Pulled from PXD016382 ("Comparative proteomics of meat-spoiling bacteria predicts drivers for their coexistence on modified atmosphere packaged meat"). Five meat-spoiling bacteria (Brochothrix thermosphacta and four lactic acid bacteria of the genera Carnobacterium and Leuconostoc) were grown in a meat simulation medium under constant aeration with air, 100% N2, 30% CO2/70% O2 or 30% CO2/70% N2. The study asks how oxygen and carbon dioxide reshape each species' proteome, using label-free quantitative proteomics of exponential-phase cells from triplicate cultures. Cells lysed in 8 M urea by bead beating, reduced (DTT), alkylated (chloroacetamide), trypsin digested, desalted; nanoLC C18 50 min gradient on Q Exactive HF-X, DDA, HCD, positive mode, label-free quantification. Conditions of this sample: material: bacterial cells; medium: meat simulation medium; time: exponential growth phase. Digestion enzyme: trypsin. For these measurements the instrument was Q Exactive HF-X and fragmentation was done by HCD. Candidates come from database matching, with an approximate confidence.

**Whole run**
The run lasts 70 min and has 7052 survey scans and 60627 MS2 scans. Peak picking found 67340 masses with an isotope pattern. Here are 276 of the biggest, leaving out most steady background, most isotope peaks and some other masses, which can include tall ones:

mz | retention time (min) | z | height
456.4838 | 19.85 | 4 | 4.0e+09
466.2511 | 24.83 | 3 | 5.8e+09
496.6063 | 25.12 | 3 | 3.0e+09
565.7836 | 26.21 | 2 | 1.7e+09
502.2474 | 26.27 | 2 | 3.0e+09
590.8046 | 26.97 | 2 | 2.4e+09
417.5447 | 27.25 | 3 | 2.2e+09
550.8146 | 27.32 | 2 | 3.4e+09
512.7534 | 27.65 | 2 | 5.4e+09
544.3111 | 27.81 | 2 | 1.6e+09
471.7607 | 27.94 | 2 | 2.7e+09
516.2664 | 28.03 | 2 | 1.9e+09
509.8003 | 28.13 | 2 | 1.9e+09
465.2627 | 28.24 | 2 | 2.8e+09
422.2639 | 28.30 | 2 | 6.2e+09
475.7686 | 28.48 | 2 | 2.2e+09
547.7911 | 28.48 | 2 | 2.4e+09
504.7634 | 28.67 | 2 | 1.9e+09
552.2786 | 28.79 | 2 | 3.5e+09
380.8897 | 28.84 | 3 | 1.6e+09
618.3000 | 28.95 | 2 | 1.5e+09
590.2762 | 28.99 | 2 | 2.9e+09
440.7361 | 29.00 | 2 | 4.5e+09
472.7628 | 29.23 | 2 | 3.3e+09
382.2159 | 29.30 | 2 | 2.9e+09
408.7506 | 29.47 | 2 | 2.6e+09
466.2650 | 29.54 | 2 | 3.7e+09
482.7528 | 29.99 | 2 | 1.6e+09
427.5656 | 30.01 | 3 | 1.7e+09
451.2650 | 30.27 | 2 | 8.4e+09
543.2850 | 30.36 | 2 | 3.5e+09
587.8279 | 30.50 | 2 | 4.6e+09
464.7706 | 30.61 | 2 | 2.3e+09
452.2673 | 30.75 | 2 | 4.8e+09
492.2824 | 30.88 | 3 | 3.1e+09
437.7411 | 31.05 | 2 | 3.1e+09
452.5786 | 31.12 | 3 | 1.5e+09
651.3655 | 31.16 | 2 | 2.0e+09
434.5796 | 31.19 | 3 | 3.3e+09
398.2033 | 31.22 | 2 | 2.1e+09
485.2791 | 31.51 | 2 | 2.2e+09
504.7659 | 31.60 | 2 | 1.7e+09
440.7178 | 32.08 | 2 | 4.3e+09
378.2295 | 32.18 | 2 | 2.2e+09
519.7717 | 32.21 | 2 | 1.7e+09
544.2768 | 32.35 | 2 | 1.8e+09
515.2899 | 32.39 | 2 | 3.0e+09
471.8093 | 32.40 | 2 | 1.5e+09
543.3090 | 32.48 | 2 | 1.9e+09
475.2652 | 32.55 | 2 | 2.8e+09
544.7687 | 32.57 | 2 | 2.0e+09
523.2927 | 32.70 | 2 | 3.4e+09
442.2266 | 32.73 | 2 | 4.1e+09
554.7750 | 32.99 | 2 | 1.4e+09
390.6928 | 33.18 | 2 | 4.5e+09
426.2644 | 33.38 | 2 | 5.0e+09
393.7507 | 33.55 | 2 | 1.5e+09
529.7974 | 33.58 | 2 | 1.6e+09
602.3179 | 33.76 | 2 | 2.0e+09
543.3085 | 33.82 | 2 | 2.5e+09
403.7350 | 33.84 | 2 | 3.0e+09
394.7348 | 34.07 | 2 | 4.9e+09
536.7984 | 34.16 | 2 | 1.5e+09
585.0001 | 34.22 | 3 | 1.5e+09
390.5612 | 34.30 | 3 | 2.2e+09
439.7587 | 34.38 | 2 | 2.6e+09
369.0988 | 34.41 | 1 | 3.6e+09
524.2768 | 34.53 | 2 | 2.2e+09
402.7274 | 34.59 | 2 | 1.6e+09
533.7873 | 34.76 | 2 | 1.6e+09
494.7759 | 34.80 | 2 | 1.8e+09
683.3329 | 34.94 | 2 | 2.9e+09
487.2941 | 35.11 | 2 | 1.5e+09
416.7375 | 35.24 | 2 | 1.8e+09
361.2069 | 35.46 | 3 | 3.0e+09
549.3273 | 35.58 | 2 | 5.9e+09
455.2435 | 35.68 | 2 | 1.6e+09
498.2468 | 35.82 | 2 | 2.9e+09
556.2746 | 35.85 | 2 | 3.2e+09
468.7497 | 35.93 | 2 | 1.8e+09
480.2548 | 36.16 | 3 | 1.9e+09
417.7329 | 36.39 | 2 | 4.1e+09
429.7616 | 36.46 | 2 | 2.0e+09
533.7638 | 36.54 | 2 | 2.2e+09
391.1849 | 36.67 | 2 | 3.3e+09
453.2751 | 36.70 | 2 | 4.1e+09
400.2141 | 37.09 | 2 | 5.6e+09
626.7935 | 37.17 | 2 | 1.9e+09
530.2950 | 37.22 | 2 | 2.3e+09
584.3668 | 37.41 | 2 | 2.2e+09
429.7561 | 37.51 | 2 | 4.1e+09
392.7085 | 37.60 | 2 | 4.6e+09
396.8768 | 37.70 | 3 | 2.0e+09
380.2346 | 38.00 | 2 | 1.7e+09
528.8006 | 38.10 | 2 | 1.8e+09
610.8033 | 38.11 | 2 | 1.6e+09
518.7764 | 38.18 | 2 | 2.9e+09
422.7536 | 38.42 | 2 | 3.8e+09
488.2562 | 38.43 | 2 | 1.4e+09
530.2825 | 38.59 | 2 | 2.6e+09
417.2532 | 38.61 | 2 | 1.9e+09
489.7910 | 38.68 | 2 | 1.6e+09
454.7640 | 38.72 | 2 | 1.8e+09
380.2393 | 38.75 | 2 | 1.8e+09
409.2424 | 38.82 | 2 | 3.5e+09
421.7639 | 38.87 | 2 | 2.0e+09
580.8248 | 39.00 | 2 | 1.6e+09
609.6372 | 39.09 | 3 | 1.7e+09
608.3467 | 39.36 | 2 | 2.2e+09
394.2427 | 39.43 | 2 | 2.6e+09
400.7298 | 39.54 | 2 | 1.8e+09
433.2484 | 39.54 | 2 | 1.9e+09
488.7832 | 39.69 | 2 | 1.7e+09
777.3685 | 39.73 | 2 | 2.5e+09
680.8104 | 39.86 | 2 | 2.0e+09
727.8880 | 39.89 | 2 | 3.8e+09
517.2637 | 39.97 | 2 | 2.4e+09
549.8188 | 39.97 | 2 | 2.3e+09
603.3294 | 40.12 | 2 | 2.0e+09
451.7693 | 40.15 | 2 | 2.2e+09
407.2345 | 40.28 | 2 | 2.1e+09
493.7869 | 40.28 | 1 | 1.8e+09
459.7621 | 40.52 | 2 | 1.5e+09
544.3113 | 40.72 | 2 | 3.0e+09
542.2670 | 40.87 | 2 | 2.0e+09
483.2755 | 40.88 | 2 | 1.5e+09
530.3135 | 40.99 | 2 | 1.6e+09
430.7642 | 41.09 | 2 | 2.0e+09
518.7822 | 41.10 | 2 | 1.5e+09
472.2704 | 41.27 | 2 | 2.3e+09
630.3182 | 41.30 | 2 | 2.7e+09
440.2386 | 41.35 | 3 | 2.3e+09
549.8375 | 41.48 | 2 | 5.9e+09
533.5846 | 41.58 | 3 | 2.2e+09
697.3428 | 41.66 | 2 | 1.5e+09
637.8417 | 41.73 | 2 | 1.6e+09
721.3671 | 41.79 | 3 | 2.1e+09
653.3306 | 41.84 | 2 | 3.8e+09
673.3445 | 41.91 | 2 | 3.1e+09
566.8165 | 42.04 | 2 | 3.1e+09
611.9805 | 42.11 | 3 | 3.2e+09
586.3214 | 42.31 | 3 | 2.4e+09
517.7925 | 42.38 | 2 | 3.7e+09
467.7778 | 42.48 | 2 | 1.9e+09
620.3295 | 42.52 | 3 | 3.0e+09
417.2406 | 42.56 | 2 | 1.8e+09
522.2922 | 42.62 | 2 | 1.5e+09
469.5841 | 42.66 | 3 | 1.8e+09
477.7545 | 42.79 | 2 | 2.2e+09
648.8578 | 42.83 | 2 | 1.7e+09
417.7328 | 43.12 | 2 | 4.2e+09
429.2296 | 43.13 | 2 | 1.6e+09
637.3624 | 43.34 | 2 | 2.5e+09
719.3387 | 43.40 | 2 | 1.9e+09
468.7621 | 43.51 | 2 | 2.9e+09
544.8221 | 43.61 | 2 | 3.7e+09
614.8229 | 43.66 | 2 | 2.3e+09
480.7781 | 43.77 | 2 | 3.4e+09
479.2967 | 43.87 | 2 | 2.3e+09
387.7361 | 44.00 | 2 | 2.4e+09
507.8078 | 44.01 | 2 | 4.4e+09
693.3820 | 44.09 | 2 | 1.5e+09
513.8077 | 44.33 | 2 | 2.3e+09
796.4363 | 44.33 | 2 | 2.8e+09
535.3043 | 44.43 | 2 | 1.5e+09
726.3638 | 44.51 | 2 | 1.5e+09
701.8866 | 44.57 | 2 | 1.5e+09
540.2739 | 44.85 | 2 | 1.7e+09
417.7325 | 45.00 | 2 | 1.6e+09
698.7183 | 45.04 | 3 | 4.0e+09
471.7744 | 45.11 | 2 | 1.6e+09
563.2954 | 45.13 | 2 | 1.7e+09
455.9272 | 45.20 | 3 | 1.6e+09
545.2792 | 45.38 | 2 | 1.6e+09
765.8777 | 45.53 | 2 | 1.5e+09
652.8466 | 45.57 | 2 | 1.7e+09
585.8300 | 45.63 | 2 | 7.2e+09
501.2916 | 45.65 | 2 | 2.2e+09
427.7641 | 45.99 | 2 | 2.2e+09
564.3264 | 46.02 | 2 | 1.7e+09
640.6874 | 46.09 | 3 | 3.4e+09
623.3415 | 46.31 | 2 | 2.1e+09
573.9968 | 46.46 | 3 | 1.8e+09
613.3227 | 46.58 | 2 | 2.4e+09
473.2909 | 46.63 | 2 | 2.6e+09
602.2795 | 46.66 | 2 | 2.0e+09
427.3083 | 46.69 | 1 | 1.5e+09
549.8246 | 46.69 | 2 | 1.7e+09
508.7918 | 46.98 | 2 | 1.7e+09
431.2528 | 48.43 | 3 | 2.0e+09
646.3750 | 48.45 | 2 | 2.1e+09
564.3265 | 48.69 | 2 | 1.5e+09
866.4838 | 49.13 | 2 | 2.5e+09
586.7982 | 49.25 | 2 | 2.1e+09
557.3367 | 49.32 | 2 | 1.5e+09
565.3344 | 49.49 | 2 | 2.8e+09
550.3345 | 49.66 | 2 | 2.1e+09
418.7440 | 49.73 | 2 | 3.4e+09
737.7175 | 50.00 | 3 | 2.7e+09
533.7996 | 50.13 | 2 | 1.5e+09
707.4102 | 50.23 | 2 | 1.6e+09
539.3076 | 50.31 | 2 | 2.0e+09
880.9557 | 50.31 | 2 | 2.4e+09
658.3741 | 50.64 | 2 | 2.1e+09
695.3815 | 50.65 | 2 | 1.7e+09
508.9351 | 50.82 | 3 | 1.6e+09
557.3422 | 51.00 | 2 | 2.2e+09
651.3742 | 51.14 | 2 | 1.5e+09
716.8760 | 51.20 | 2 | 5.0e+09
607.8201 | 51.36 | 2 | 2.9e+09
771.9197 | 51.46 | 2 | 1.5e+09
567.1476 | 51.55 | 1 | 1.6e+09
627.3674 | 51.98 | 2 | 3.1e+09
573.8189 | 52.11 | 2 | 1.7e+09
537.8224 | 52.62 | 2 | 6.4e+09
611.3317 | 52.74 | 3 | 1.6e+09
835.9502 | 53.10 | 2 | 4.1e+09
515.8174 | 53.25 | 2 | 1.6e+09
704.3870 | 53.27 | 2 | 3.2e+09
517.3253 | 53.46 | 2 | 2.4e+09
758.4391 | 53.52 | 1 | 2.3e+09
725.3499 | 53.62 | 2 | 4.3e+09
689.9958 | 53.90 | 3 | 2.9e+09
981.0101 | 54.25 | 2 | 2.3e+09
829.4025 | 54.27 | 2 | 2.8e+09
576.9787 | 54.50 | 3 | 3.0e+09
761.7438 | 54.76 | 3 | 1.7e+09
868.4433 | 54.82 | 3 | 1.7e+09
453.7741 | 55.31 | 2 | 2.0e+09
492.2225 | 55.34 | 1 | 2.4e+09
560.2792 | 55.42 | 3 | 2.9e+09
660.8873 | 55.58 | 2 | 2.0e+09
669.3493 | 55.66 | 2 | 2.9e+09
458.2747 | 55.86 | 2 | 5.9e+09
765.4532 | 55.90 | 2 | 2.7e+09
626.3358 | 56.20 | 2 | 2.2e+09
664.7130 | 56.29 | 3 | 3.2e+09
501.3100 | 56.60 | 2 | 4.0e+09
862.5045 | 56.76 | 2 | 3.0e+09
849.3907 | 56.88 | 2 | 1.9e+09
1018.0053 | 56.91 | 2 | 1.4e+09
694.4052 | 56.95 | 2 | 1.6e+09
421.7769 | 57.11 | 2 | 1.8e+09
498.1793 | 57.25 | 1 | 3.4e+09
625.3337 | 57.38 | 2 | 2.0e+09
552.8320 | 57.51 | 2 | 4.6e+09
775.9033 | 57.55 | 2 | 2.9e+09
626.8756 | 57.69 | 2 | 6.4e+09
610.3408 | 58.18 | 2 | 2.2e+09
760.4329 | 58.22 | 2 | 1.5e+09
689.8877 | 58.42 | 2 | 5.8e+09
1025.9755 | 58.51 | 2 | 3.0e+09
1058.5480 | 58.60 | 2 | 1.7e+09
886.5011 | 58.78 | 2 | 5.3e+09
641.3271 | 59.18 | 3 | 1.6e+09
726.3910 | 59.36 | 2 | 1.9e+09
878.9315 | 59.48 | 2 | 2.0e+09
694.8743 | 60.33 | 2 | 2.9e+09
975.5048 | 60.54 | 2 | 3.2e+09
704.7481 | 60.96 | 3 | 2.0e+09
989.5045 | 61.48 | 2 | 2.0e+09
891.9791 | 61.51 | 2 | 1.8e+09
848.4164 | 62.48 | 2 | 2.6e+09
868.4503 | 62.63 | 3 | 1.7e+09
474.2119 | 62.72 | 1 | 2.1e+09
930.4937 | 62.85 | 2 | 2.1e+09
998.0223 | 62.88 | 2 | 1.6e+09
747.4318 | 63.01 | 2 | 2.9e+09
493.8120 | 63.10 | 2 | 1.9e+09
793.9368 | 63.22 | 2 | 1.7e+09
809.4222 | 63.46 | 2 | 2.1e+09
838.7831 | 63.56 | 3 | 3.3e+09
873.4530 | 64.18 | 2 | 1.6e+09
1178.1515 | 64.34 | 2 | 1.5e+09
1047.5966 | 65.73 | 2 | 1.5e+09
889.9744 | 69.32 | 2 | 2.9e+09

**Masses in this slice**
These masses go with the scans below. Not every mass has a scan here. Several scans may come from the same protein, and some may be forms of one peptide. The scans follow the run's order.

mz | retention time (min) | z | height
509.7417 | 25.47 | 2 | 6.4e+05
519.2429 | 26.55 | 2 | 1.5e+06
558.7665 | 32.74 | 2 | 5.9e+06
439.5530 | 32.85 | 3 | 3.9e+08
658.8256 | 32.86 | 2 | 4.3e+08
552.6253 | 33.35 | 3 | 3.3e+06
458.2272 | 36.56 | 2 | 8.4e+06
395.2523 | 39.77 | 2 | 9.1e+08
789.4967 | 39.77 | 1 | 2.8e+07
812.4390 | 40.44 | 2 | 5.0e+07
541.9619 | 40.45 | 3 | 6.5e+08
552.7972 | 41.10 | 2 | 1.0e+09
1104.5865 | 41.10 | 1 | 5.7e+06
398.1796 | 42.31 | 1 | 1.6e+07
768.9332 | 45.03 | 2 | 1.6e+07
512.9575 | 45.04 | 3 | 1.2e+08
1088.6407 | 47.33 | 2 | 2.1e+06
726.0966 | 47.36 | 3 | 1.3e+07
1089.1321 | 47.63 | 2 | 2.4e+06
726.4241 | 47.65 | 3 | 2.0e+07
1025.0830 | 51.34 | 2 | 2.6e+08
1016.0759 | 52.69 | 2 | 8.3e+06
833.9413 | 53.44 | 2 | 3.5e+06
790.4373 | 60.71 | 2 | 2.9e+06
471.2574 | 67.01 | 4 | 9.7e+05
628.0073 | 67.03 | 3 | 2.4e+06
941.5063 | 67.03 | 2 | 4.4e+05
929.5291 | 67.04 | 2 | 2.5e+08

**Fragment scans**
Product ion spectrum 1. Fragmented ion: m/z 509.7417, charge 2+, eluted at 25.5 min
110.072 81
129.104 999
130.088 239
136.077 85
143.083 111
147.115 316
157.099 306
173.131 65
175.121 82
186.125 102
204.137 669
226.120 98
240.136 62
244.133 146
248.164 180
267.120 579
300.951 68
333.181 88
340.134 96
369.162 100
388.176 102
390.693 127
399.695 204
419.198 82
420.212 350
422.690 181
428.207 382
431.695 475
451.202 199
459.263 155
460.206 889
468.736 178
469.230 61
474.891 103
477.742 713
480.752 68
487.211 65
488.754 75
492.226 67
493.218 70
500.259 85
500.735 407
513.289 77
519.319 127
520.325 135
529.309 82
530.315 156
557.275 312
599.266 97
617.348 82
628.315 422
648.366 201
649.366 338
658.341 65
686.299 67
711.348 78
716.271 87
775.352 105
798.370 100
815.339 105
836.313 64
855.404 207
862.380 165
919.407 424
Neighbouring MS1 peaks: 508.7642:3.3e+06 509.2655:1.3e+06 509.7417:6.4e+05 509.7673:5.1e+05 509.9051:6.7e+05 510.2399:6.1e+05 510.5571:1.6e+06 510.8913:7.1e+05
Fragment ions: 110.072 -> immonium H; 129.104 -> a2; 130.088 -> y1-NH3; 147.115 -> y1; 157.099 -> b2; 186.125 -> y2-H2O; 204.137 -> y2; 226.120 -> b3-H2O; 244.133 -> b3; 333.181 -> y3; 388.176 -> y7^2; 399.695 -> y8-CH4SO^2; 420.212 -> y4; 422.690 -> y8-H2O^2; 428.207 -> y9-CH4SO^2; 431.695 -> y8^2; 451.202 -> y9-H2O^2; 460.206 -> y9^2; 477.742 -> p-CH4SO^2; 500.735 -> p-H2O^2; 557.275 -> y5; 599.266 -> b6; 628.315 -> y6; 686.299 -> b7; 711.348 -> y7-CH4SO; 775.352 -> y7; 815.339 -> b8; 855.404 -> y9-CH4SO; 862.380 -> y8; 919.407 -> y9
Match: VGSM[+15.9949]AHSEGK
Conf.: 99%
Protein: PTS system mannose-specific EIIAB component (KII88_09040, A0AB35G189)

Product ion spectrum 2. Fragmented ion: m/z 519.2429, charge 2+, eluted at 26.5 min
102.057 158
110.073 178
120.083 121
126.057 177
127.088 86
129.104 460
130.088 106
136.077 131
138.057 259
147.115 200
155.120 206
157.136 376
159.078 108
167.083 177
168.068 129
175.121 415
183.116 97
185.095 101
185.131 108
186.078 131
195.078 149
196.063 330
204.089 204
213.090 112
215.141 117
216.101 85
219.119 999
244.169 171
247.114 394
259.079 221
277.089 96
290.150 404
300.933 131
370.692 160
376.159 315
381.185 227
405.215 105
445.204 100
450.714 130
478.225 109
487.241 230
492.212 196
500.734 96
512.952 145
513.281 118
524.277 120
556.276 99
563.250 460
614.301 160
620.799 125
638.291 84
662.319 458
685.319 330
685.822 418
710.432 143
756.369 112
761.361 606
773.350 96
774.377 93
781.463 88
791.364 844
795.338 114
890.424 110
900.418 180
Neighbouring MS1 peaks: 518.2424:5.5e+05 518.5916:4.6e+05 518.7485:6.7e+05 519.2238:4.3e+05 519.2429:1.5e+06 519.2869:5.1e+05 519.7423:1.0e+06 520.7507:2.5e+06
Fragment ions: 102.057 -> immonium E; 175.121 -> y1; 183.116 -> b2-CH4SO; 219.119 -> a2; 247.114 -> b2; 290.150 -> y2; 376.159 -> b3; 487.241 -> p-CH4SO^2; 492.212 -> y4; 563.250 -> y5; 662.319 -> y6; 773.350 -> y7-H2O; 791.364 -> y7
Match: M[+15.9949]VEVASDDR
Conf.: 90%
Protein: PTS system mannose-specific EIIAB component (KII88_09040, A0AB35G189)

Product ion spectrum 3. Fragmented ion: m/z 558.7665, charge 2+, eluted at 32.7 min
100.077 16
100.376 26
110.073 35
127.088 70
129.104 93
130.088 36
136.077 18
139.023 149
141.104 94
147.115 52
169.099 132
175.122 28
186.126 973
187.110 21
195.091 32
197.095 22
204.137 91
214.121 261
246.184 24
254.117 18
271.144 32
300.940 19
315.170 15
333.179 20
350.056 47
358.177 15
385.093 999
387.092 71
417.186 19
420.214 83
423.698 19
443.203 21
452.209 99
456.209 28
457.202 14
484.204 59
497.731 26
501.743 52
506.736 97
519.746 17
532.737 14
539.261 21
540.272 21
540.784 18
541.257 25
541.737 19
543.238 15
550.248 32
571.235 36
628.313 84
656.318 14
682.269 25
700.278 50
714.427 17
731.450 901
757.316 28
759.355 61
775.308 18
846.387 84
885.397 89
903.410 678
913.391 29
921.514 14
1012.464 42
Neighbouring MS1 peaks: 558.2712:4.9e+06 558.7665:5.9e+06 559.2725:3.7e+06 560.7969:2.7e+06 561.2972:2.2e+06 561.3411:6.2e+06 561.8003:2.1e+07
Against scan 1, this peptide measures about 98.05 Da heavier. The peaks in common include scan 1's y1, y2, y3, y4 and y6. Shifted by that mass: scan 1's b8 to 913.391 (b9 here).
Fragment ions: 110.073 -> immonium H; 129.104 -> y1-H2O; 130.088 -> y1-NH3; 147.115 -> y1; 186.126 -> a2; 187.110 -> y2-NH3; 197.095 -> b2-NH3; 204.137 -> y2; 214.121 -> b2; 254.117 -> b3-NH3; 271.144 -> b3; 315.170 -> y3-H2O; 333.179 -> y3; 358.177 -> b4; 420.214 -> y4; 423.698 -> y8^2; 443.203 -> y9-H2O^2; 452.209 -> y9^2; 457.202 -> b9^2; 501.743 -> y10^2; 539.261 -> y5-H2O; 550.248 -> p-NH3^2; 628.313 -> y6; 759.355 -> y7; 846.387 -> y8; 885.397 -> y9-H2O; 903.410 -> y9; 913.391 -> b9
Match: NVGSMAHSEGK
Conf.: 99%
Protein: PTS system mannose-specific EIIAB component (KII88_09040, A0AB35G189)

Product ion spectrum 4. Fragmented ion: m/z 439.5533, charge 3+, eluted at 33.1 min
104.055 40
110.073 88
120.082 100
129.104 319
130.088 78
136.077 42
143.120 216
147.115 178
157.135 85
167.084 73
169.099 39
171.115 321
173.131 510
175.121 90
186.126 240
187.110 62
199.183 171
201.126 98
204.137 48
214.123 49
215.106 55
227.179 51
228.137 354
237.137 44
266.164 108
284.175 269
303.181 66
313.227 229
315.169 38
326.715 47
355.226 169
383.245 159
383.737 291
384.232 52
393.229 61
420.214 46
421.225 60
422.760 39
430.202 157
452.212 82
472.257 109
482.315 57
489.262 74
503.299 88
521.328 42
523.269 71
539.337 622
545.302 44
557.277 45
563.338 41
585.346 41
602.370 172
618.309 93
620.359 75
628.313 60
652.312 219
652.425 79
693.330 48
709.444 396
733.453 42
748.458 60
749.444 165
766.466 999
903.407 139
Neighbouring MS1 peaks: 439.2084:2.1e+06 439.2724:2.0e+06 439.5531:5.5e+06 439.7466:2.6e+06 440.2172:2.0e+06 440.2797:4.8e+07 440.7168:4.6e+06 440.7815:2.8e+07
Compared with scan 3, this peptide measures about 200.12 Da heavier. The peaks in common include that scan's y1, y2, y4, y6, y9 and y9^2.
Fragment ions: 104.055 -> immonium M; 110.073 -> immonium H; 129.104 -> y1-H2O; 130.088 -> y1-NH3; 147.115 -> y1; 173.131 -> a2; 186.126 -> y2-H2O; 187.110 -> y2-NH3; 201.126 -> b2; 204.137 -> y2; 315.169 -> b3; 420.214 -> y4; 452.212 -> y9^2; 557.277 -> y5; 628.313 -> y6; 903.407 -> y9
Match: SLNVGSMAHSEGK
Conf.: 99%
Protein: PTS system mannose-specific EIIAB component (KII88_09040, A0AB35G189)

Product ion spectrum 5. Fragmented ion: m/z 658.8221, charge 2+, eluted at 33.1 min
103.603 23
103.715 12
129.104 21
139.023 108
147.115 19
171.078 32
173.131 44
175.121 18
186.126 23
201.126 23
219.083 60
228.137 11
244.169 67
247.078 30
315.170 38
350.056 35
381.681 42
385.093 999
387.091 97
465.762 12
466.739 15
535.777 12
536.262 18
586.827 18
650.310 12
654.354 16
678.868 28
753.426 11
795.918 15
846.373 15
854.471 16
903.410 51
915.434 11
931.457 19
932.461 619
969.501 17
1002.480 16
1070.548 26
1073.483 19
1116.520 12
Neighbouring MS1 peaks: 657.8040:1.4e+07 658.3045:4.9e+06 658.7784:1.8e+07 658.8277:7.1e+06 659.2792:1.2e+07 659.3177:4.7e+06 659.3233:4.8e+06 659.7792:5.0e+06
The same neutral mass as scan 4, at another charge and at about the same time. The peaks in common include that scan's b2, b3, y1 and y9.
Fragment ions: 129.104 -> y1-H2O; 147.115 -> y1; 173.131 -> a2; 186.126 -> y2-H2O; 201.126 -> b2; 315.170 -> b3; 650.310 -> p-NH3^2; 903.410 -> y9; 1002.480 -> y10; 1116.520 -> y11
Match: SLNVGSMAHSEGK
Conf.: 90%
Protein: PTS system mannose-specific EIIAB component (KII88_09040, A0AB35G189)

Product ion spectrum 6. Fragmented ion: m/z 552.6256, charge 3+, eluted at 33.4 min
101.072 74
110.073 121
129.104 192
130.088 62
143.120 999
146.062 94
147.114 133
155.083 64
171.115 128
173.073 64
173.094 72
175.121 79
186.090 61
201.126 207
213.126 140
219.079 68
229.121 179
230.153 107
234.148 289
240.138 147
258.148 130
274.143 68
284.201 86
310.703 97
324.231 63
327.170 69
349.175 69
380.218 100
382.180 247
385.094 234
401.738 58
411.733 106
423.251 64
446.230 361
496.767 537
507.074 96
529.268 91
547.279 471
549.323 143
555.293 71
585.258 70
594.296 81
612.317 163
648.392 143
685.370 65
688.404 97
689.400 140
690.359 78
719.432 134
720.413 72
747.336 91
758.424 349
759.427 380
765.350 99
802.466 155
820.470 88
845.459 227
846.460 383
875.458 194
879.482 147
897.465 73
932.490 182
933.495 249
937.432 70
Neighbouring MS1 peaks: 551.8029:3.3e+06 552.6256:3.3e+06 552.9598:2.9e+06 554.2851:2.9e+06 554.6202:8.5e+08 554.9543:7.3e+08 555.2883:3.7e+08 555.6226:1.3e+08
Fragment ions: 101.072 -> immonium Q; 110.073 -> immonium H; 129.104 -> y1-H2O; 130.088 -> y1-NH3; 147.114 -> y1; 234.148 -> y2; 274.143 -> y5^2; 349.175 -> y3; 401.738 -> b8-H2O^2; 446.230 -> y4; 529.268 -> y5-H2O; 547.279 -> y5; 549.323 -> b5; 555.293 -> b10^2; 648.392 -> b6; 719.432 -> b7; 747.336 -> y6-H2O; 765.350 -> y6; 802.466 -> b8-H2O; 820.470 -> b8; 937.432 -> y8
Match: LLHGQVATAW[+31.9898]TPDSK
Conf.: 90%
Protein: PTS system mannose-specific EIIAB component (KII88_09040, A0AB35G189)

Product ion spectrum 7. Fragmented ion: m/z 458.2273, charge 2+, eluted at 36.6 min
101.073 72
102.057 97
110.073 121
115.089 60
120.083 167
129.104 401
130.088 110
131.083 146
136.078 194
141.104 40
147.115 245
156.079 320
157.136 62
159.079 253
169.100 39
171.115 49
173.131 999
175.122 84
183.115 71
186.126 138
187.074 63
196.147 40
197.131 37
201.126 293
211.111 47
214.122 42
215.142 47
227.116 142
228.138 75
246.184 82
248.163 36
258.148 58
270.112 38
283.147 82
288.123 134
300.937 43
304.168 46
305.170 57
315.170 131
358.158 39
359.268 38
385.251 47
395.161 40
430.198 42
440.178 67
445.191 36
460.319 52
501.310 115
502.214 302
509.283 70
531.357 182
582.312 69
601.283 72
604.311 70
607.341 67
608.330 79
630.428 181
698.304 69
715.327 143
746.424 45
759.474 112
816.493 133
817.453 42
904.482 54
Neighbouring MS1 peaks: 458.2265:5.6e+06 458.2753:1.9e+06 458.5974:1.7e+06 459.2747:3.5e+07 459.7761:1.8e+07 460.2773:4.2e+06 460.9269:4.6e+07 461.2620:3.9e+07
Against scan 5, the neutral mass is about 401.19 Da lighter. Shared peaks include that scan's b2 and b3. Moved by the same mass: that scan's y9 to 502.214 (y5 here), y10 to 601.283 (y6 here), y11 to 715.327 (y7 here).
Fragment ions: 110.073 -> immonium H; 156.079 -> y1; 173.131 -> a2; 183.115 -> b2-H2O; 201.126 -> b2; 227.116 -> y2; 315.170 -> b3; 358.158 -> y3; 445.191 -> y4; 502.214 -> y5; 601.283 -> y6; 698.304 -> y7-NH3; 715.327 -> y7
Match: SLNVGSMAH
Conf.: 99%
Protein: PTS system mannose-specific EIIAB component (KII88_09040, A0AB35G189)

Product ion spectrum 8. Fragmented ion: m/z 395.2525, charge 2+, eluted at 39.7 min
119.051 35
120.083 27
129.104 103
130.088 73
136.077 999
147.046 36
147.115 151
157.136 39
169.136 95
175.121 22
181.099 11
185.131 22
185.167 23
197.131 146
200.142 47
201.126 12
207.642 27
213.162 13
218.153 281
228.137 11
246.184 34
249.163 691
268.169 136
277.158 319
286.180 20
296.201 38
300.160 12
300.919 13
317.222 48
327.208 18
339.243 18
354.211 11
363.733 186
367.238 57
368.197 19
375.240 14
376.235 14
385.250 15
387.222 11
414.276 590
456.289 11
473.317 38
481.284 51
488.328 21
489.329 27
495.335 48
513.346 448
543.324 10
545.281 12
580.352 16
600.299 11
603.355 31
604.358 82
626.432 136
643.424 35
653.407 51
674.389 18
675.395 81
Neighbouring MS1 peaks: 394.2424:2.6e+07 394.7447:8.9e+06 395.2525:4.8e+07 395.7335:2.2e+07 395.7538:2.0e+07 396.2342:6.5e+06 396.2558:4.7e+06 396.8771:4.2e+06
Fragment ions: 129.104 -> y1-H2O; 130.088 -> y1-NH3; 136.077 -> immonium Y; 147.115 -> y1; 169.136 -> internal VP-CO; 185.167 -> internal LV-CO; 197.131 -> internal VP; 200.142 -> y2-H2O; 201.126 -> y2-NH3; 207.642 -> y4^2; 213.162 -> internal LV; 218.153 -> y2; 249.163 -> a2; 268.169 -> internal PVA; 277.158 -> b2; 296.201 -> internal VPV; 317.222 -> y3; 367.238 -> internal VPVA; 414.276 -> y4; 513.346 -> y5; 626.432 -> y6
Match: YLVPVAK
Conf.: 99%
Protein: PTS system mannose-specific EIIAB component (KII88_09040, A0AB35G189)
Further peaks fit a co-eluting peptide: IADLISR, charge 2, m/z 394.24; its peaks: 175.121 -> y1; 185.131 -> b2; 300.160 -> b3; 375.240 -> y3; 488.328 -> y4; 603.355 -> y5; 674.389 -> y6

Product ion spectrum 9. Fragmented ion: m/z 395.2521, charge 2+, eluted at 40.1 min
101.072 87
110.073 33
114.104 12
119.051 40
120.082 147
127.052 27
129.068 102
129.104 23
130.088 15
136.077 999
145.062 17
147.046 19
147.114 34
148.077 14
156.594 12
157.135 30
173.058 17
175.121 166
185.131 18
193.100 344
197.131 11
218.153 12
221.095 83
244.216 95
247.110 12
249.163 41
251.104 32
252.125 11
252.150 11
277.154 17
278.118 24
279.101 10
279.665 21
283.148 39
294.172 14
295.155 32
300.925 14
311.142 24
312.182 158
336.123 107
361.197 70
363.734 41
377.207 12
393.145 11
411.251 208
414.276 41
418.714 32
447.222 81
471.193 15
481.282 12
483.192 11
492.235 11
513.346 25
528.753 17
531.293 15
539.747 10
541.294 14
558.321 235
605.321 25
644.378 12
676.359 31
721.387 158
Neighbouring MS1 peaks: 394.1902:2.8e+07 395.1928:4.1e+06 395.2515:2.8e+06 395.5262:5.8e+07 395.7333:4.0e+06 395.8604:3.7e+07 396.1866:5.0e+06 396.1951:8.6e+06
The same precursor as scan 8 and at about the same time. Shared peaks include scan 8's b2, y1, y2, y4 and y5.
Fragment ions: 129.104 -> y1-H2O; 130.088 -> y1-NH3; 136.077 -> immonium Y; 147.114 -> y1; 218.153 -> y2; 249.163 -> a2; 277.154 -> b2; 414.276 -> y4; 513.346 -> y5
Match: YLVPVAK
Conf.: 95%
Protein: PTS system mannose-specific EIIAB component (KII88_09040, A0AB35G189)

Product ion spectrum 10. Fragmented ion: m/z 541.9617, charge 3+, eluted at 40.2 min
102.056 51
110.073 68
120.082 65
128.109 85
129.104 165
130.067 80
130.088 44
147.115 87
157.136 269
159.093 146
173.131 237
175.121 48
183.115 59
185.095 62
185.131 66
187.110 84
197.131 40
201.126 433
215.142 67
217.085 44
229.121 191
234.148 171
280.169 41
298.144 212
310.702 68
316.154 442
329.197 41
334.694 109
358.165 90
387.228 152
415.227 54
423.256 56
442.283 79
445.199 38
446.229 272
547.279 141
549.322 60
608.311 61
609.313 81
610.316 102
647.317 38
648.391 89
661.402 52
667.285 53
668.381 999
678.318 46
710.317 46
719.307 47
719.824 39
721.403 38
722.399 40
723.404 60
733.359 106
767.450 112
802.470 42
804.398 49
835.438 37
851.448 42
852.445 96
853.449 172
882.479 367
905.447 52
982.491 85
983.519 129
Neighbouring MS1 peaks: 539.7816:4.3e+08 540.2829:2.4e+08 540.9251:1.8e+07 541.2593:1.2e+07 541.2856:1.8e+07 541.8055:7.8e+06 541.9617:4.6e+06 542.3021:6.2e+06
Against scan 6, the neutral mass is about 31.99 Da lighter. The peaks in common include that scan's b5, b6, y1, y2, y4 and y5. Shifted by that mass: that scan's y6 to 733.359, y8 to 905.447.
Fragment ions: 110.073 -> immonium H; 129.104 -> y1-H2O; 130.088 -> y1-NH3; 147.115 -> y1; 159.093 -> immonium W; 234.148 -> y2; 446.229 -> y4; 547.279 -> y5; 549.322 -> b5; 648.391 -> b6; 733.359 -> y6; 802.470 -> b8-H2O; 804.398 -> y7; 905.447 -> y8
Match: LLHGQVATAWTPDSK
Conf.: 99%
Protein: PTS system mannose-specific EIIAB component (KII88_09040, A0AB35G189)

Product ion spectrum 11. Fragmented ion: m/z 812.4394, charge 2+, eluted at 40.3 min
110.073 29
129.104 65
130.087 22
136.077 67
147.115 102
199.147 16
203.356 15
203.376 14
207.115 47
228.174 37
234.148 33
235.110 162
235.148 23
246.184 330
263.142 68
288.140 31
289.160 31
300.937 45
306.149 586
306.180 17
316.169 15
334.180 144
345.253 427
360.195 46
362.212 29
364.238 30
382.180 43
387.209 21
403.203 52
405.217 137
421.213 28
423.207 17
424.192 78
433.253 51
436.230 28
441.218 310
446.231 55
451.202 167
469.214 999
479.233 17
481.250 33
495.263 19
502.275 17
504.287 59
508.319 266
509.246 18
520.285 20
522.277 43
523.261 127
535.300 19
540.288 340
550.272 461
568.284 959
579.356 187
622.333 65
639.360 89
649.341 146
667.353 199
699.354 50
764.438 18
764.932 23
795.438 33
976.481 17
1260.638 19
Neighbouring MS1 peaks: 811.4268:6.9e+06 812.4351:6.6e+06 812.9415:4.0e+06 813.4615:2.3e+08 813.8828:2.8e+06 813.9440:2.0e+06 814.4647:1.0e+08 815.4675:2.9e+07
Same neutral mass as scan 10, in a different charge state and at about the same time. Shared peaks include that scan's y1, y2 and y4.
Fragment ions: 110.073 -> immonium H; 129.104 -> y1-H2O; 130.087 -> y1-NH3; 147.115 -> y1; 234.148 -> y2; 364.238 -> b3; 446.231 -> y4; 699.354 -> y13^2; 976.481 -> y9; 1260.638 -> y12
Match: LLHGQVATAWTPDSK
Conf.: 90%
Protein: PTS system mannose-specific EIIAB component (KII88_09040, A0AB35G189)

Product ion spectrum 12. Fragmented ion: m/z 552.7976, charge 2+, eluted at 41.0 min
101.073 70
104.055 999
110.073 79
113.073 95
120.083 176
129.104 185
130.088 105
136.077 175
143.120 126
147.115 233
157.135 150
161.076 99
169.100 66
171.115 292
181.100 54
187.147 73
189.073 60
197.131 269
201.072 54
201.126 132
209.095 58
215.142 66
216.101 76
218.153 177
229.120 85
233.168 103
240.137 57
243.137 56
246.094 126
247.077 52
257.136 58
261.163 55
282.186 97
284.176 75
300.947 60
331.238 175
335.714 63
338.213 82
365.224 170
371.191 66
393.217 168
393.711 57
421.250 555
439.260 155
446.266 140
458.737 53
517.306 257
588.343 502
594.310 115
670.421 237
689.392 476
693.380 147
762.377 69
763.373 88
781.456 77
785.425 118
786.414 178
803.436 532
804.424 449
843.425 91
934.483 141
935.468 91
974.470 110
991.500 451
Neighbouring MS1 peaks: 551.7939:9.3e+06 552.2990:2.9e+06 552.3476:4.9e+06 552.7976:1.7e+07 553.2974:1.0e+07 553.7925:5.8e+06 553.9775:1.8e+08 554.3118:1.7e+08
Fragment ions: 104.055 -> immonium M; 129.104 -> y1-H2O; 130.088 -> y1-NH3; 143.120 -> a2; 147.115 -> y1; 161.076 -> internal GM-CO; 171.115 -> b2; 189.073 -> internal GM; 201.126 -> y2-NH3; 216.101 -> internal NT; 218.153 -> y2; 229.120 -> internal DL; 246.094 -> internal MN; 331.238 -> y3; 393.217 -> y8-H2O^2; 393.711 -> y8-NH3^2; 446.266 -> y4; 458.737 -> y9-H2O^2; 517.306 -> y5; 588.343 -> y6; 689.392 -> y7; 785.425 -> y8-H2O; 786.414 -> y8-NH3; 803.436 -> y8; 934.483 -> y9; 974.470 -> y10-NH3; 991.500 -> y10
Match: LGMNTAADLAK
Conf.: 99%
Protein: PTS system mannose-specific EIIAB component (KII88_09040, A0AB35G189)

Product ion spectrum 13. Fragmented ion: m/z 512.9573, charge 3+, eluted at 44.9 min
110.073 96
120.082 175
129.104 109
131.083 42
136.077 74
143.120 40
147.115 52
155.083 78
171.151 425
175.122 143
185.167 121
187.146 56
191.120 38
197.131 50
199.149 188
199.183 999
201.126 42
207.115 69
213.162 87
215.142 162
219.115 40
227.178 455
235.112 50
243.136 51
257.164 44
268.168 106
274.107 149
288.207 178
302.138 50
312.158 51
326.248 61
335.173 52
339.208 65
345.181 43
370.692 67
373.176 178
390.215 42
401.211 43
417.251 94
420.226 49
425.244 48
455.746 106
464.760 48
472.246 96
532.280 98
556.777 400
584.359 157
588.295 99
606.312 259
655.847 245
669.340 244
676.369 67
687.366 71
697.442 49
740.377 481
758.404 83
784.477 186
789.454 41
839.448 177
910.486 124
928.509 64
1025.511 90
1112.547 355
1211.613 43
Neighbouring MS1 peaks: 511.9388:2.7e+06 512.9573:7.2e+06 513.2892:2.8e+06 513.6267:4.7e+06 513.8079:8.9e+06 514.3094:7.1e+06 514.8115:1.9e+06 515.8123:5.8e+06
Fragment ions: 110.073 -> immonium H; 175.122 -> y1; 185.167 -> internal IV-CO; 199.183 -> a2; 213.162 -> internal IV; 215.142 -> internal EL-CO; 227.178 -> b2; 243.136 -> internal EL; 274.107 -> internal SDA; 288.207 -> y2; 302.138 -> internal VSD; 326.248 -> b3; 335.173 -> y5^2; 370.692 -> y6^2; 373.176 -> internal VSDA; 401.211 -> internal VVSD; 417.251 -> y3; 420.226 -> y7^2; 455.746 -> y8^2; 532.280 -> y4; 556.777 -> y10^2; 606.312 -> y11^2; 655.847 -> y12^2; 669.340 -> y5; 740.377 -> y6; 839.448 -> y7; 910.486 -> y8; 1025.511 -> y9; 1112.547 -> y10; 1211.613 -> y11
Match: IIVVSDAVAHDELR
Conf.: 99%
Protein: PTS system mannose-specific EIIAB component (KII88_09040, A0AB35G189)

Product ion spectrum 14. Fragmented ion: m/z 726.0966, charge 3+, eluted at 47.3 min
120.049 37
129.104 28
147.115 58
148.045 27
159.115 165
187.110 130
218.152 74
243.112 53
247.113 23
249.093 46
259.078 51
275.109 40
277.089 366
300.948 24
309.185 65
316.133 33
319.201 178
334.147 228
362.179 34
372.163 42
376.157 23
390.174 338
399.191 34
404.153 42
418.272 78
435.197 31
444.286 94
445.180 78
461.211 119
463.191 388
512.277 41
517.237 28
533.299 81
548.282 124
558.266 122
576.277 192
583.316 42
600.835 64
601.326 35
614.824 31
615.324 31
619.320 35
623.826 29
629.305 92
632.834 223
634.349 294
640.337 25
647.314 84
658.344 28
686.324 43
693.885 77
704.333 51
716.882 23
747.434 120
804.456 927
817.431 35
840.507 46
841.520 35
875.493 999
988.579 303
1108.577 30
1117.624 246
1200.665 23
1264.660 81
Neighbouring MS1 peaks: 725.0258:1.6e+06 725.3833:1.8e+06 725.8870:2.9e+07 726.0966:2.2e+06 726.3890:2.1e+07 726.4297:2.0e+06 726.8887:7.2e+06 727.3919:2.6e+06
Fragment ions: none
Match: unidentified

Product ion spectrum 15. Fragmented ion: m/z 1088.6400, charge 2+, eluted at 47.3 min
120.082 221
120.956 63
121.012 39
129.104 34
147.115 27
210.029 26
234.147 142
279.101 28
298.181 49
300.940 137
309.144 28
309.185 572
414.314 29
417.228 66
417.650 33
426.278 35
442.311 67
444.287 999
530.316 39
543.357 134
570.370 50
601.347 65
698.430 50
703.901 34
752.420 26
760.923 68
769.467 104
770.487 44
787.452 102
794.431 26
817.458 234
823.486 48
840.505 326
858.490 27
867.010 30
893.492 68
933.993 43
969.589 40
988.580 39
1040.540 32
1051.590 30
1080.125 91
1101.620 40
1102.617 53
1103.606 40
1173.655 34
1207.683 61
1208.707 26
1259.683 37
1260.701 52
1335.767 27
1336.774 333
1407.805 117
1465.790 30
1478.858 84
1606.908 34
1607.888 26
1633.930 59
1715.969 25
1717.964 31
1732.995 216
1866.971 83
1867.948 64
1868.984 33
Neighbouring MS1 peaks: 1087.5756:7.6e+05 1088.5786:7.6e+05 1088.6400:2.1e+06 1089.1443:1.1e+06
Fragment ions: 129.104 -> y1-H2O; 147.115 -> y1; 234.147 -> y2; 298.181 -> internal PIS; 414.314 -> a4; 426.278 -> y4-H2O; 442.311 -> b4; 444.287 -> y4; 543.357 -> y5; 570.370 -> b5; 698.430 -> b6; 703.901 -> b14^2; 752.420 -> b15-NH3^2; 760.923 -> b15^2; 769.467 -> b7; 770.487 -> y7; 817.458 -> b16^2; 823.486 -> b8-NH3; 840.505 -> b8; 858.490 -> b17-NH3^2; 867.010 -> b17^2; 969.589 -> y9; 1051.590 -> b10; 1080.125 -> p-NH3^2; 1207.683 -> b12; 1335.767 -> b13; 1336.774 -> y13; 1407.805 -> y14; 1478.858 -> y15; 1606.908 -> y16; 1633.930 -> b16; 1715.969 -> b17-NH3; 1717.964 -> y17-NH3; 1732.995 -> b17
Match: KSLIQQAAPNGVQANIVPISK
Conf.: 99%
Protein: PTS system mannose-specific EIIAB component (KII88_09040, A0AB35G189)

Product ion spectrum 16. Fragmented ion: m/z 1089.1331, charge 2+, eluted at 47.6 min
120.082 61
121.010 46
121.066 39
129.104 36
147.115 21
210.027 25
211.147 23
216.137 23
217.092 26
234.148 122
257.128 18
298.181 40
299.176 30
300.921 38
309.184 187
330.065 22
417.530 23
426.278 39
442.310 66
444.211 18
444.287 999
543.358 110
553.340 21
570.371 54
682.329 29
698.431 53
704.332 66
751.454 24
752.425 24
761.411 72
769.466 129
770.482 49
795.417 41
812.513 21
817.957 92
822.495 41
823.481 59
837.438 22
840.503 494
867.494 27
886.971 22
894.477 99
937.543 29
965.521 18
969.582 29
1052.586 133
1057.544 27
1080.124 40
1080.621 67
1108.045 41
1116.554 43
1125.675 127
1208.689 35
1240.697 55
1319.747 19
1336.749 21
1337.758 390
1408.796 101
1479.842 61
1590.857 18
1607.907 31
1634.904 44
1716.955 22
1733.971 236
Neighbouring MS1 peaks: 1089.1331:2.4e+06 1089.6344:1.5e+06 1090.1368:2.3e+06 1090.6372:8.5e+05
Compared with scan 15, this peptide measures about 0.99 Da heavier. The peaks in common include that scan's b7, b8, y1, y2, y4, y5, y7 and y9. Moved by the same mass, divided by the ion's charge: scan 15's b10 to 1052.586, b12 to 1208.689, b13 to 1336.749, b15^2 to 761.411, b16 to 1634.904.
Fragment ions: 129.104 -> y1-H2O; 147.115 -> y1; 211.147 -> internal PI; 216.137 -> b2; 234.148 -> y2; 257.128 -> internal QQ; 298.181 -> internal PIS; 299.176 -> internal VQA; 426.278 -> y4-H2O; 442.310 -> b4; 444.287 -> y4; 543.358 -> y5; 553.340 -> b5-NH3; 570.371 -> b5; 698.431 -> b6; 751.454 -> b7-H2O; 761.411 -> b15^2; 769.466 -> b7; 770.482 -> y7; 812.513 -> a8; 817.957 -> b16^2; 822.495 -> b8-H2O; 823.481 -> b8-NH3; 840.503 -> b8; 867.494 -> b17^2; 969.582 -> y9; 1052.586 -> b10; 1080.124 -> p-H2O^2; 1080.621 -> p-NH3^2; 1125.675 -> y11; 1208.689 -> b12; 1240.697 -> y12; 1319.747 -> y13-H2O; 1336.749 -> b13; 1337.758 -> y13; 1408.796 -> y14; 1479.842 -> y15; 1590.857 -> y16-NH3; 1607.907 -> y16; 1634.904 -> b16; 1716.955 -> b17-NH3; 1733.971 -> b17
Match: KSLIQQAAPN[+0.9840]GVQANIVPISK
Conf.: 99%
Protein: PTS system mannose-specific EIIAB component (KII88_09040, A0AB35G189)

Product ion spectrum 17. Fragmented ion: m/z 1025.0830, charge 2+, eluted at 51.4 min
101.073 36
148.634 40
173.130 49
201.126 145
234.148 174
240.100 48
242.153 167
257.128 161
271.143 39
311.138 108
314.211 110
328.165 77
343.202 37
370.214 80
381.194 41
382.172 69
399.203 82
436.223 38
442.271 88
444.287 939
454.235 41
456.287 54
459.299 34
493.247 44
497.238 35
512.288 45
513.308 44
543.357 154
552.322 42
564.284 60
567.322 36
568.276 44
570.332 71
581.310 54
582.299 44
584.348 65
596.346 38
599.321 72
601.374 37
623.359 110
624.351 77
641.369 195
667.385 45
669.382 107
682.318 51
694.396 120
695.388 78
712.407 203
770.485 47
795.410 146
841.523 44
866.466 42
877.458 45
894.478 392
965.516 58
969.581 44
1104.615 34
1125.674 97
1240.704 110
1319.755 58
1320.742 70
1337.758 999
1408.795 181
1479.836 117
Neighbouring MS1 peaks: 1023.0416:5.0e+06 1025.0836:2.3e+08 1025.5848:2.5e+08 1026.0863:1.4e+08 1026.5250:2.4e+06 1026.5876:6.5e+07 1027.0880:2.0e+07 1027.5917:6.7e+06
Against scan 16, this peptide measures about 128.10 Da lighter. The peaks in common include scan 16's y5, y7, y9, y11, y12, y13, y14 and y15. Moved by the same mass: scan 16's b4 to 314.211 (b3 here), b5 to 442.271 (b4 here), b6 to 570.332 (b5 here), b7 to 641.369 (b6 here), b8 to 712.407 (b7 here).
Fragment ions: 101.073 -> immonium Q; 173.130 -> a2; 201.126 -> b2; 234.148 -> y2; 242.153 -> internal IQ; 257.128 -> internal QQ; 271.143 -> internal QAA; 314.211 -> b3; 328.165 -> internal QQA; 370.214 -> internal IQQ; 399.203 -> internal QQAA; 442.271 -> b4; 444.287 -> y4; 497.238 -> internal PN[+0.9840]GVQ; 543.357 -> y5; 552.322 -> b5-H2O; 568.276 -> internal PN[+0.9840]GVQA; 570.332 -> b5; 623.359 -> b6-H2O; 641.369 -> b6; 669.382 -> y13^2; 694.396 -> b7-H2O; 712.407 -> b7; 770.485 -> y7; 841.523 -> y8; 969.581 -> y9; 1125.674 -> y11; 1240.704 -> y12; 1319.755 -> y13-H2O; 1320.742 -> y13-NH3; 1337.758 -> y13; 1408.795 -> y14; 1479.836 -> y15
Match: SLIQQAAPN[+0.9840]GVQANIVPISK
Conf.: 99%
Protein: PTS system mannose-specific EIIAB component (KII88_09040, A0AB35G189)

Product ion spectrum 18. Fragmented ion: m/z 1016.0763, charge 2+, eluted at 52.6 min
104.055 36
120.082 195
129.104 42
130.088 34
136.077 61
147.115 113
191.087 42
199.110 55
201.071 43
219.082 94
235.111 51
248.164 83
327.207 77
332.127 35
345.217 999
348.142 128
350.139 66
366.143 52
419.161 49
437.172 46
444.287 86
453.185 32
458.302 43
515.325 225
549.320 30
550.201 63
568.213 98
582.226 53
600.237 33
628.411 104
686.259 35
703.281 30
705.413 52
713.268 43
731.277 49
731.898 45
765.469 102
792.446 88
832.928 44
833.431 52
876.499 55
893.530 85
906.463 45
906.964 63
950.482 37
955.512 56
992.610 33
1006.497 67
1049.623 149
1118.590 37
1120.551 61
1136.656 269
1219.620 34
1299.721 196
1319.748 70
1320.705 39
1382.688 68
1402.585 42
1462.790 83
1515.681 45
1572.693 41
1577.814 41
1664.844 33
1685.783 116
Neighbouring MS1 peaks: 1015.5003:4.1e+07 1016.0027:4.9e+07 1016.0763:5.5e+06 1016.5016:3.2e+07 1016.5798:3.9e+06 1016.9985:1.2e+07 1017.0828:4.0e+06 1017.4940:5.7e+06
Fragment ions: none
Match: no peptide assigned

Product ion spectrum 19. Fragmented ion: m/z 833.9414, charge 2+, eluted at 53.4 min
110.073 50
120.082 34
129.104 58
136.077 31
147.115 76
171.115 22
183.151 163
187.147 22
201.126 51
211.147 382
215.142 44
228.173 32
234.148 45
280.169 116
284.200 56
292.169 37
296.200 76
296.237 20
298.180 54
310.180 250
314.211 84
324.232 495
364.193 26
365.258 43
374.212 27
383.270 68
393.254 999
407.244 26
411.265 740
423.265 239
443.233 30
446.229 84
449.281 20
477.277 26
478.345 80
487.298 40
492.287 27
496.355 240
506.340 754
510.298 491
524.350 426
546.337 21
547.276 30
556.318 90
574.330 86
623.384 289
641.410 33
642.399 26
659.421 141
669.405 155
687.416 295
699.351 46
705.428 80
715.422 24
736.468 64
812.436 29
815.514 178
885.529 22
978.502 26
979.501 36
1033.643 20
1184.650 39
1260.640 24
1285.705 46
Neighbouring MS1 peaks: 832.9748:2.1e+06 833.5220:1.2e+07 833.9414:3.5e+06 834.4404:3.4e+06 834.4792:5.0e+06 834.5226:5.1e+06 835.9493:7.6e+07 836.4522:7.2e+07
Fragment ions: none
Match: unknown

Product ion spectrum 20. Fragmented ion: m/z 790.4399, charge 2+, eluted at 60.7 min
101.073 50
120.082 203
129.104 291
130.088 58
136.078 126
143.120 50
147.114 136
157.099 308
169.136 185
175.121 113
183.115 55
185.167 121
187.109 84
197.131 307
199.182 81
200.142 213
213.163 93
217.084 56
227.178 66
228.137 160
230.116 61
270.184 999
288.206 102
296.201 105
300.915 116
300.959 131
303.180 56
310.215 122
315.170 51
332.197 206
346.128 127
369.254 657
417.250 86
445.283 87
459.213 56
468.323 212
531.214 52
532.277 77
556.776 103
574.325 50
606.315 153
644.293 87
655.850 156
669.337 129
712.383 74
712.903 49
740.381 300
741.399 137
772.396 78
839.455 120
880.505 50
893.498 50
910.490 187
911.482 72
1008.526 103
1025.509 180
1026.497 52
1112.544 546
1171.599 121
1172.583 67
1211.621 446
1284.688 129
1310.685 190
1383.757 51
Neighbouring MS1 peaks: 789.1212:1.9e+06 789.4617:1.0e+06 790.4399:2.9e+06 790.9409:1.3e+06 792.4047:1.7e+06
Against scan 13, the neutral mass is about 43.02 Da heavier. The peaks in common include scan 13's y7, y8, y9, y10, y10^2, y11, y11^2 and y12^2. Shifted by that mass: that scan's b3 to 369.254.
Fragment ions: 129.104 -> a1; 157.099 -> b1; 175.121 -> y1; 185.167 -> internal IV-CO; 187.109 -> internal VS; 213.163 -> internal IV; 270.184 -> b2; 288.206 -> y2; 369.254 -> b3; 417.250 -> y3; 468.323 -> b4; 532.277 -> y4; 556.776 -> y10^2; 606.315 -> y11^2; 655.850 -> y12^2; 669.337 -> y5; 712.383 -> y13^2; 740.381 -> y6; 839.455 -> y7; 910.490 -> y8; 1025.509 -> y9; 1112.544 -> y10; 1211.621 -> y11; 1310.685 -> y12
Match: [+43.0058]-IIVVSDAVAHDELR
Conf.: 90%
Protein: PTS system mannose-specific EIIAB component (KII88_09040, A0AB35G189)

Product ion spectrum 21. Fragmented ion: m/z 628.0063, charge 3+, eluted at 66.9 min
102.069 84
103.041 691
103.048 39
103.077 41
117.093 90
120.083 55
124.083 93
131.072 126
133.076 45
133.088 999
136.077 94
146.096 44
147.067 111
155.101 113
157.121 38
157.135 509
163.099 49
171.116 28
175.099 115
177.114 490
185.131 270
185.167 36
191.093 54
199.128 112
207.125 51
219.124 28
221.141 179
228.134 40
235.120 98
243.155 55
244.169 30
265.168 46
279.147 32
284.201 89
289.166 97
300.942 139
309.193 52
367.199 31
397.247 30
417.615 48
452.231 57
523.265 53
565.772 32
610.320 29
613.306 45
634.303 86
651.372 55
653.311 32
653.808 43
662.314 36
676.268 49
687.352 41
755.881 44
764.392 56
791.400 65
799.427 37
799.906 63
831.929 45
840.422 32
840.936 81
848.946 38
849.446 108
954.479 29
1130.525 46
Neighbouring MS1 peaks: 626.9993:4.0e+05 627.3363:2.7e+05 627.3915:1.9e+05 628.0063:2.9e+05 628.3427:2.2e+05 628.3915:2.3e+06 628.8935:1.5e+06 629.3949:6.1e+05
Fragment ions: 136.077 -> immonium Y; 157.135 -> a2; 185.131 -> b2; 284.201 -> b3; 289.166 -> y3; 452.231 -> y4; 523.265 -> y5; 565.772 -> y10^2; 613.306 -> y11-H2O^2; 676.268 -> y6; 755.881 -> y14-NH3^2; 764.392 -> y14^2; 791.400 -> y15-NH3^2; 799.906 -> y15^2; 840.936 -> y16-NH3^2; 849.446 -> y16^2
Match: AIVAGLNLPMLIEAYGGR and an aluminium ion in place of three protons (+23.958 Da), position not fixed by the fragments
Conf.: 40%
Protein: PTS system mannose-specific EIIAB component (KII88_09040, A0AB35G189), if the peptide is right

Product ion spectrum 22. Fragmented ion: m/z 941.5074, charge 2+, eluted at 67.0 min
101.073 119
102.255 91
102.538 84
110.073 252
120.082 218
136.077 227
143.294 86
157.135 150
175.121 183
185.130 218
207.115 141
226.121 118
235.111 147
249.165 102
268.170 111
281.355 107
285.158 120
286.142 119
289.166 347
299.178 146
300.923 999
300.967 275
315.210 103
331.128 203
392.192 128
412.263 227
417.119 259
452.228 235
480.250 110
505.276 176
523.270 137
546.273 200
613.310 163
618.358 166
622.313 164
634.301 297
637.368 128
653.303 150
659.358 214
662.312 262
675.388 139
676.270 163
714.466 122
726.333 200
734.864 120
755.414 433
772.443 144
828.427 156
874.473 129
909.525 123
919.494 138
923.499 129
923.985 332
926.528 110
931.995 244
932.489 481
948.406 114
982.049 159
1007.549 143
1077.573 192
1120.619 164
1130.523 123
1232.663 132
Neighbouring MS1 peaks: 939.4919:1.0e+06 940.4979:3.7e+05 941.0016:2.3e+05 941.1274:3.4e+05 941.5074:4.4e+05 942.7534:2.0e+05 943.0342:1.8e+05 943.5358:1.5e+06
Fragment ions: 136.077 -> immonium Y; 157.135 -> a2; 175.121 -> y1; 185.130 -> b2; 285.158 -> internal GLN; 289.166 -> y3; 412.263 -> b5; 452.228 -> y4; 523.270 -> y5; 613.310 -> y11-H2O^2; 622.313 -> y11^2; 676.270 -> y6; 932.489 -> p-H2O^2; 1130.523 -> y10
Match: AIVAGLNLPMLIEAYGGR + an aluminium ion in place of three protons (+23.958 Da) (site open)
Conf.: 90%
Protein: PTS system mannose-specific EIIAB component (KII88_09040, A0AB35G189)

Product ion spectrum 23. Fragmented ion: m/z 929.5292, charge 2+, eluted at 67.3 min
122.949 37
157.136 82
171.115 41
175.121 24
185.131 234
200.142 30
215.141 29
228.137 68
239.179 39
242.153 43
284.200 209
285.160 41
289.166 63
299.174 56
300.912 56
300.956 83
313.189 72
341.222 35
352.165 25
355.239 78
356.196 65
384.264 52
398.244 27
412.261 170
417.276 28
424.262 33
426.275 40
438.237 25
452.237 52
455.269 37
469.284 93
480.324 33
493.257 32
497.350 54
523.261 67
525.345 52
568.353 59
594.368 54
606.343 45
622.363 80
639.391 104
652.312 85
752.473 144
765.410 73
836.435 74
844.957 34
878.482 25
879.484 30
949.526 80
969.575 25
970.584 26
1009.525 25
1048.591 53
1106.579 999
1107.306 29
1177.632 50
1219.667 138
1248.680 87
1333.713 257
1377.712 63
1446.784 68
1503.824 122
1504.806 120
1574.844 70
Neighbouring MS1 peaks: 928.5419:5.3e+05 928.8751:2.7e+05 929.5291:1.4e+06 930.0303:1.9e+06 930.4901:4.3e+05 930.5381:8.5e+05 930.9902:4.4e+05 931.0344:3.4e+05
Against scan 22, the neutral mass is about 23.96 Da lighter. Shared peaks include scan 22's b2, b5, y1, y3, y4 and y5. Shifted by that mass: scan 22's y6 to 652.312, y10 to 1106.579.
Fragment ions: 157.136 -> a2; 171.115 -> internal VA; 175.121 -> y1; 185.131 -> b2; 200.142 -> internal LN-CO; 228.137 -> internal LN; 242.153 -> internal AGL; 284.200 -> b3; 285.160 -> internal GLN; 289.166 -> y3; 341.222 -> internal LNL; 355.239 -> b4; 356.196 -> internal AGLN; 384.264 -> a5; 398.244 -> internal GLNL; 412.261 -> b5; 452.237 -> y4; 497.350 -> a6; 523.261 -> y5; 525.345 -> b6; 622.363 -> b7-NH3; 639.391 -> b7; 652.312 -> y6; 752.473 -> b8; 878.482 -> y8; 1009.525 -> y9; 1106.579 -> y10; 1219.667 -> y11; 1333.713 -> y12; 1446.784 -> y13; 1503.824 -> y14; 1574.844 -> y15
Match: AIVAGLNLPMLIEAYGGR
Conf.: 99%
Protein: PTS system mannose-specific EIIAB component (KII88_09040, A0AB35G189)
Further peaks fit a co-eluting peptide: GNPTLEAEVITELGGFGR, charge 2, m/z 930.49; its peaks: 493.257 -> y5; 606.343 -> y6; 836.435 -> y8; 949.526 -> y9; 1048.591 -> y10; 1177.632 -> y11; 1248.680 -> y12; 1377.712 -> y13

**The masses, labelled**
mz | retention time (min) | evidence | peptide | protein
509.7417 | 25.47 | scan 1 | VGSM[+15.9949]AHSEGK | PTS system mannose-specific EIIAB component (A0AB35G189)
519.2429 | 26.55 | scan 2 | M[+15.9949]VEVASDDR | PTS system mannose-specific EIIAB component (A0AB35G189)
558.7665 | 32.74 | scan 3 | NVGSMAHSEGK | PTS system mannose-specific EIIAB component (A0AB35G189)
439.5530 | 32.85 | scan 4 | SLNVGSMAHSEGK | PTS system mannose-specific EIIAB component (A0AB35G189)
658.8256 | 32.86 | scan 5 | SLNVGSMAHSEGK | PTS system mannose-specific EIIAB component (A0AB35G189)
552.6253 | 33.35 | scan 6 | LLHGQVATAW[+31.9898]TPDSK | PTS system mannose-specific EIIAB component (A0AB35G189)
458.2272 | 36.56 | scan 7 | SLNVGSMAH | PTS system mannose-specific EIIAB component (A0AB35G189)
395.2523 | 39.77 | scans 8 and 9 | YLVPVAK | PTS system mannose-specific EIIAB component (A0AB35G189)
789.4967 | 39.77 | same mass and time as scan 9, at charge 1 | YLVPVAK | PTS system mannose-specific EIIAB component (A0AB35G189)
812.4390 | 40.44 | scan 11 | LLHGQVATAWTPDSK | PTS system mannose-specific EIIAB component (A0AB35G189)
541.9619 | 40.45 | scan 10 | LLHGQVATAWTPDSK | PTS system mannose-specific EIIAB component (A0AB35G189)
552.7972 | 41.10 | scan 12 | LGMNTAADLAK | PTS system mannose-specific EIIAB component (A0AB35G189)
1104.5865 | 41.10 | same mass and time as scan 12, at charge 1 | LGMNTAADLAK | PTS system mannose-specific EIIAB component (A0AB35G189)
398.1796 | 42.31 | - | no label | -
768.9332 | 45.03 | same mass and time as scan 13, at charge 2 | IIVVSDAVAHDELR | PTS system mannose-specific EIIAB component (A0AB35G189)
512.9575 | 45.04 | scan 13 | IIVVSDAVAHDELR | PTS system mannose-specific EIIAB component (A0AB35G189)
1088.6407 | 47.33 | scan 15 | KSLIQQAAPNGVQANIVPISK | PTS system mannose-specific EIIAB component (A0AB35G189)
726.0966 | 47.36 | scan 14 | no label | -
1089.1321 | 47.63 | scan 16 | KSLIQQAAPN[+0.9840]GVQANIVPISK | PTS system mannose-specific EIIAB component (A0AB35G189)
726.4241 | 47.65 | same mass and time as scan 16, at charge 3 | KSLIQQAAPN[+0.9840]GVQANIVPISK | PTS system mannose-specific EIIAB component (A0AB35G189)
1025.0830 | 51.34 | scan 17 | SLIQQAAPN[+0.9840]GVQANIVPISK | PTS system mannose-specific EIIAB component (A0AB35G189)
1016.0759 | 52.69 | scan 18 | no label | -
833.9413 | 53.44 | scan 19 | no label | -
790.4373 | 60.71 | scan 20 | [+43.0058]-IIVVSDAVAHDELR | PTS system mannose-specific EIIAB component (A0AB35G189)
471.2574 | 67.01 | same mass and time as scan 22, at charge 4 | AIVAGLNLPMLIEAYGGR and an aluminium ion in place of three protons (+23.958 Da), position not fixed by the fragments | PTS system mannose-specific EIIAB component (A0AB35G189)
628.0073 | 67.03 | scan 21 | AIVAGLNLPMLIEAYGGR, carrying an aluminium ion in place of three protons (+23.958 Da) at an undetermined site (only a guess) | PTS system mannose-specific EIIAB component (A0AB35G189), if the peptide is right
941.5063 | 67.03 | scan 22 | AIVAGLNLPMLIEAYGGR with an aluminium ion in place of three protons (+23.958 Da) (unlocalised) | PTS system mannose-specific EIIAB component (A0AB35G189)
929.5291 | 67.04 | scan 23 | AIVAGLNLPMLIEAYGGR | PTS system mannose-specific EIIAB component (A0AB35G189)

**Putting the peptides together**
- Scans 1, 2, 3, 4, 5, 6, 7, 8, 9, 10, 11, 12, 13, 15, 16, 17, 20, 22 and 23: 12 peptides of PTS system mannose-specific EIIAB component (KII88_09040, A0AB35G189). These scans cover residues 88-123, 165-179, 183-226 and 254-266 of its 316 residues. Scan 21 may belong here too.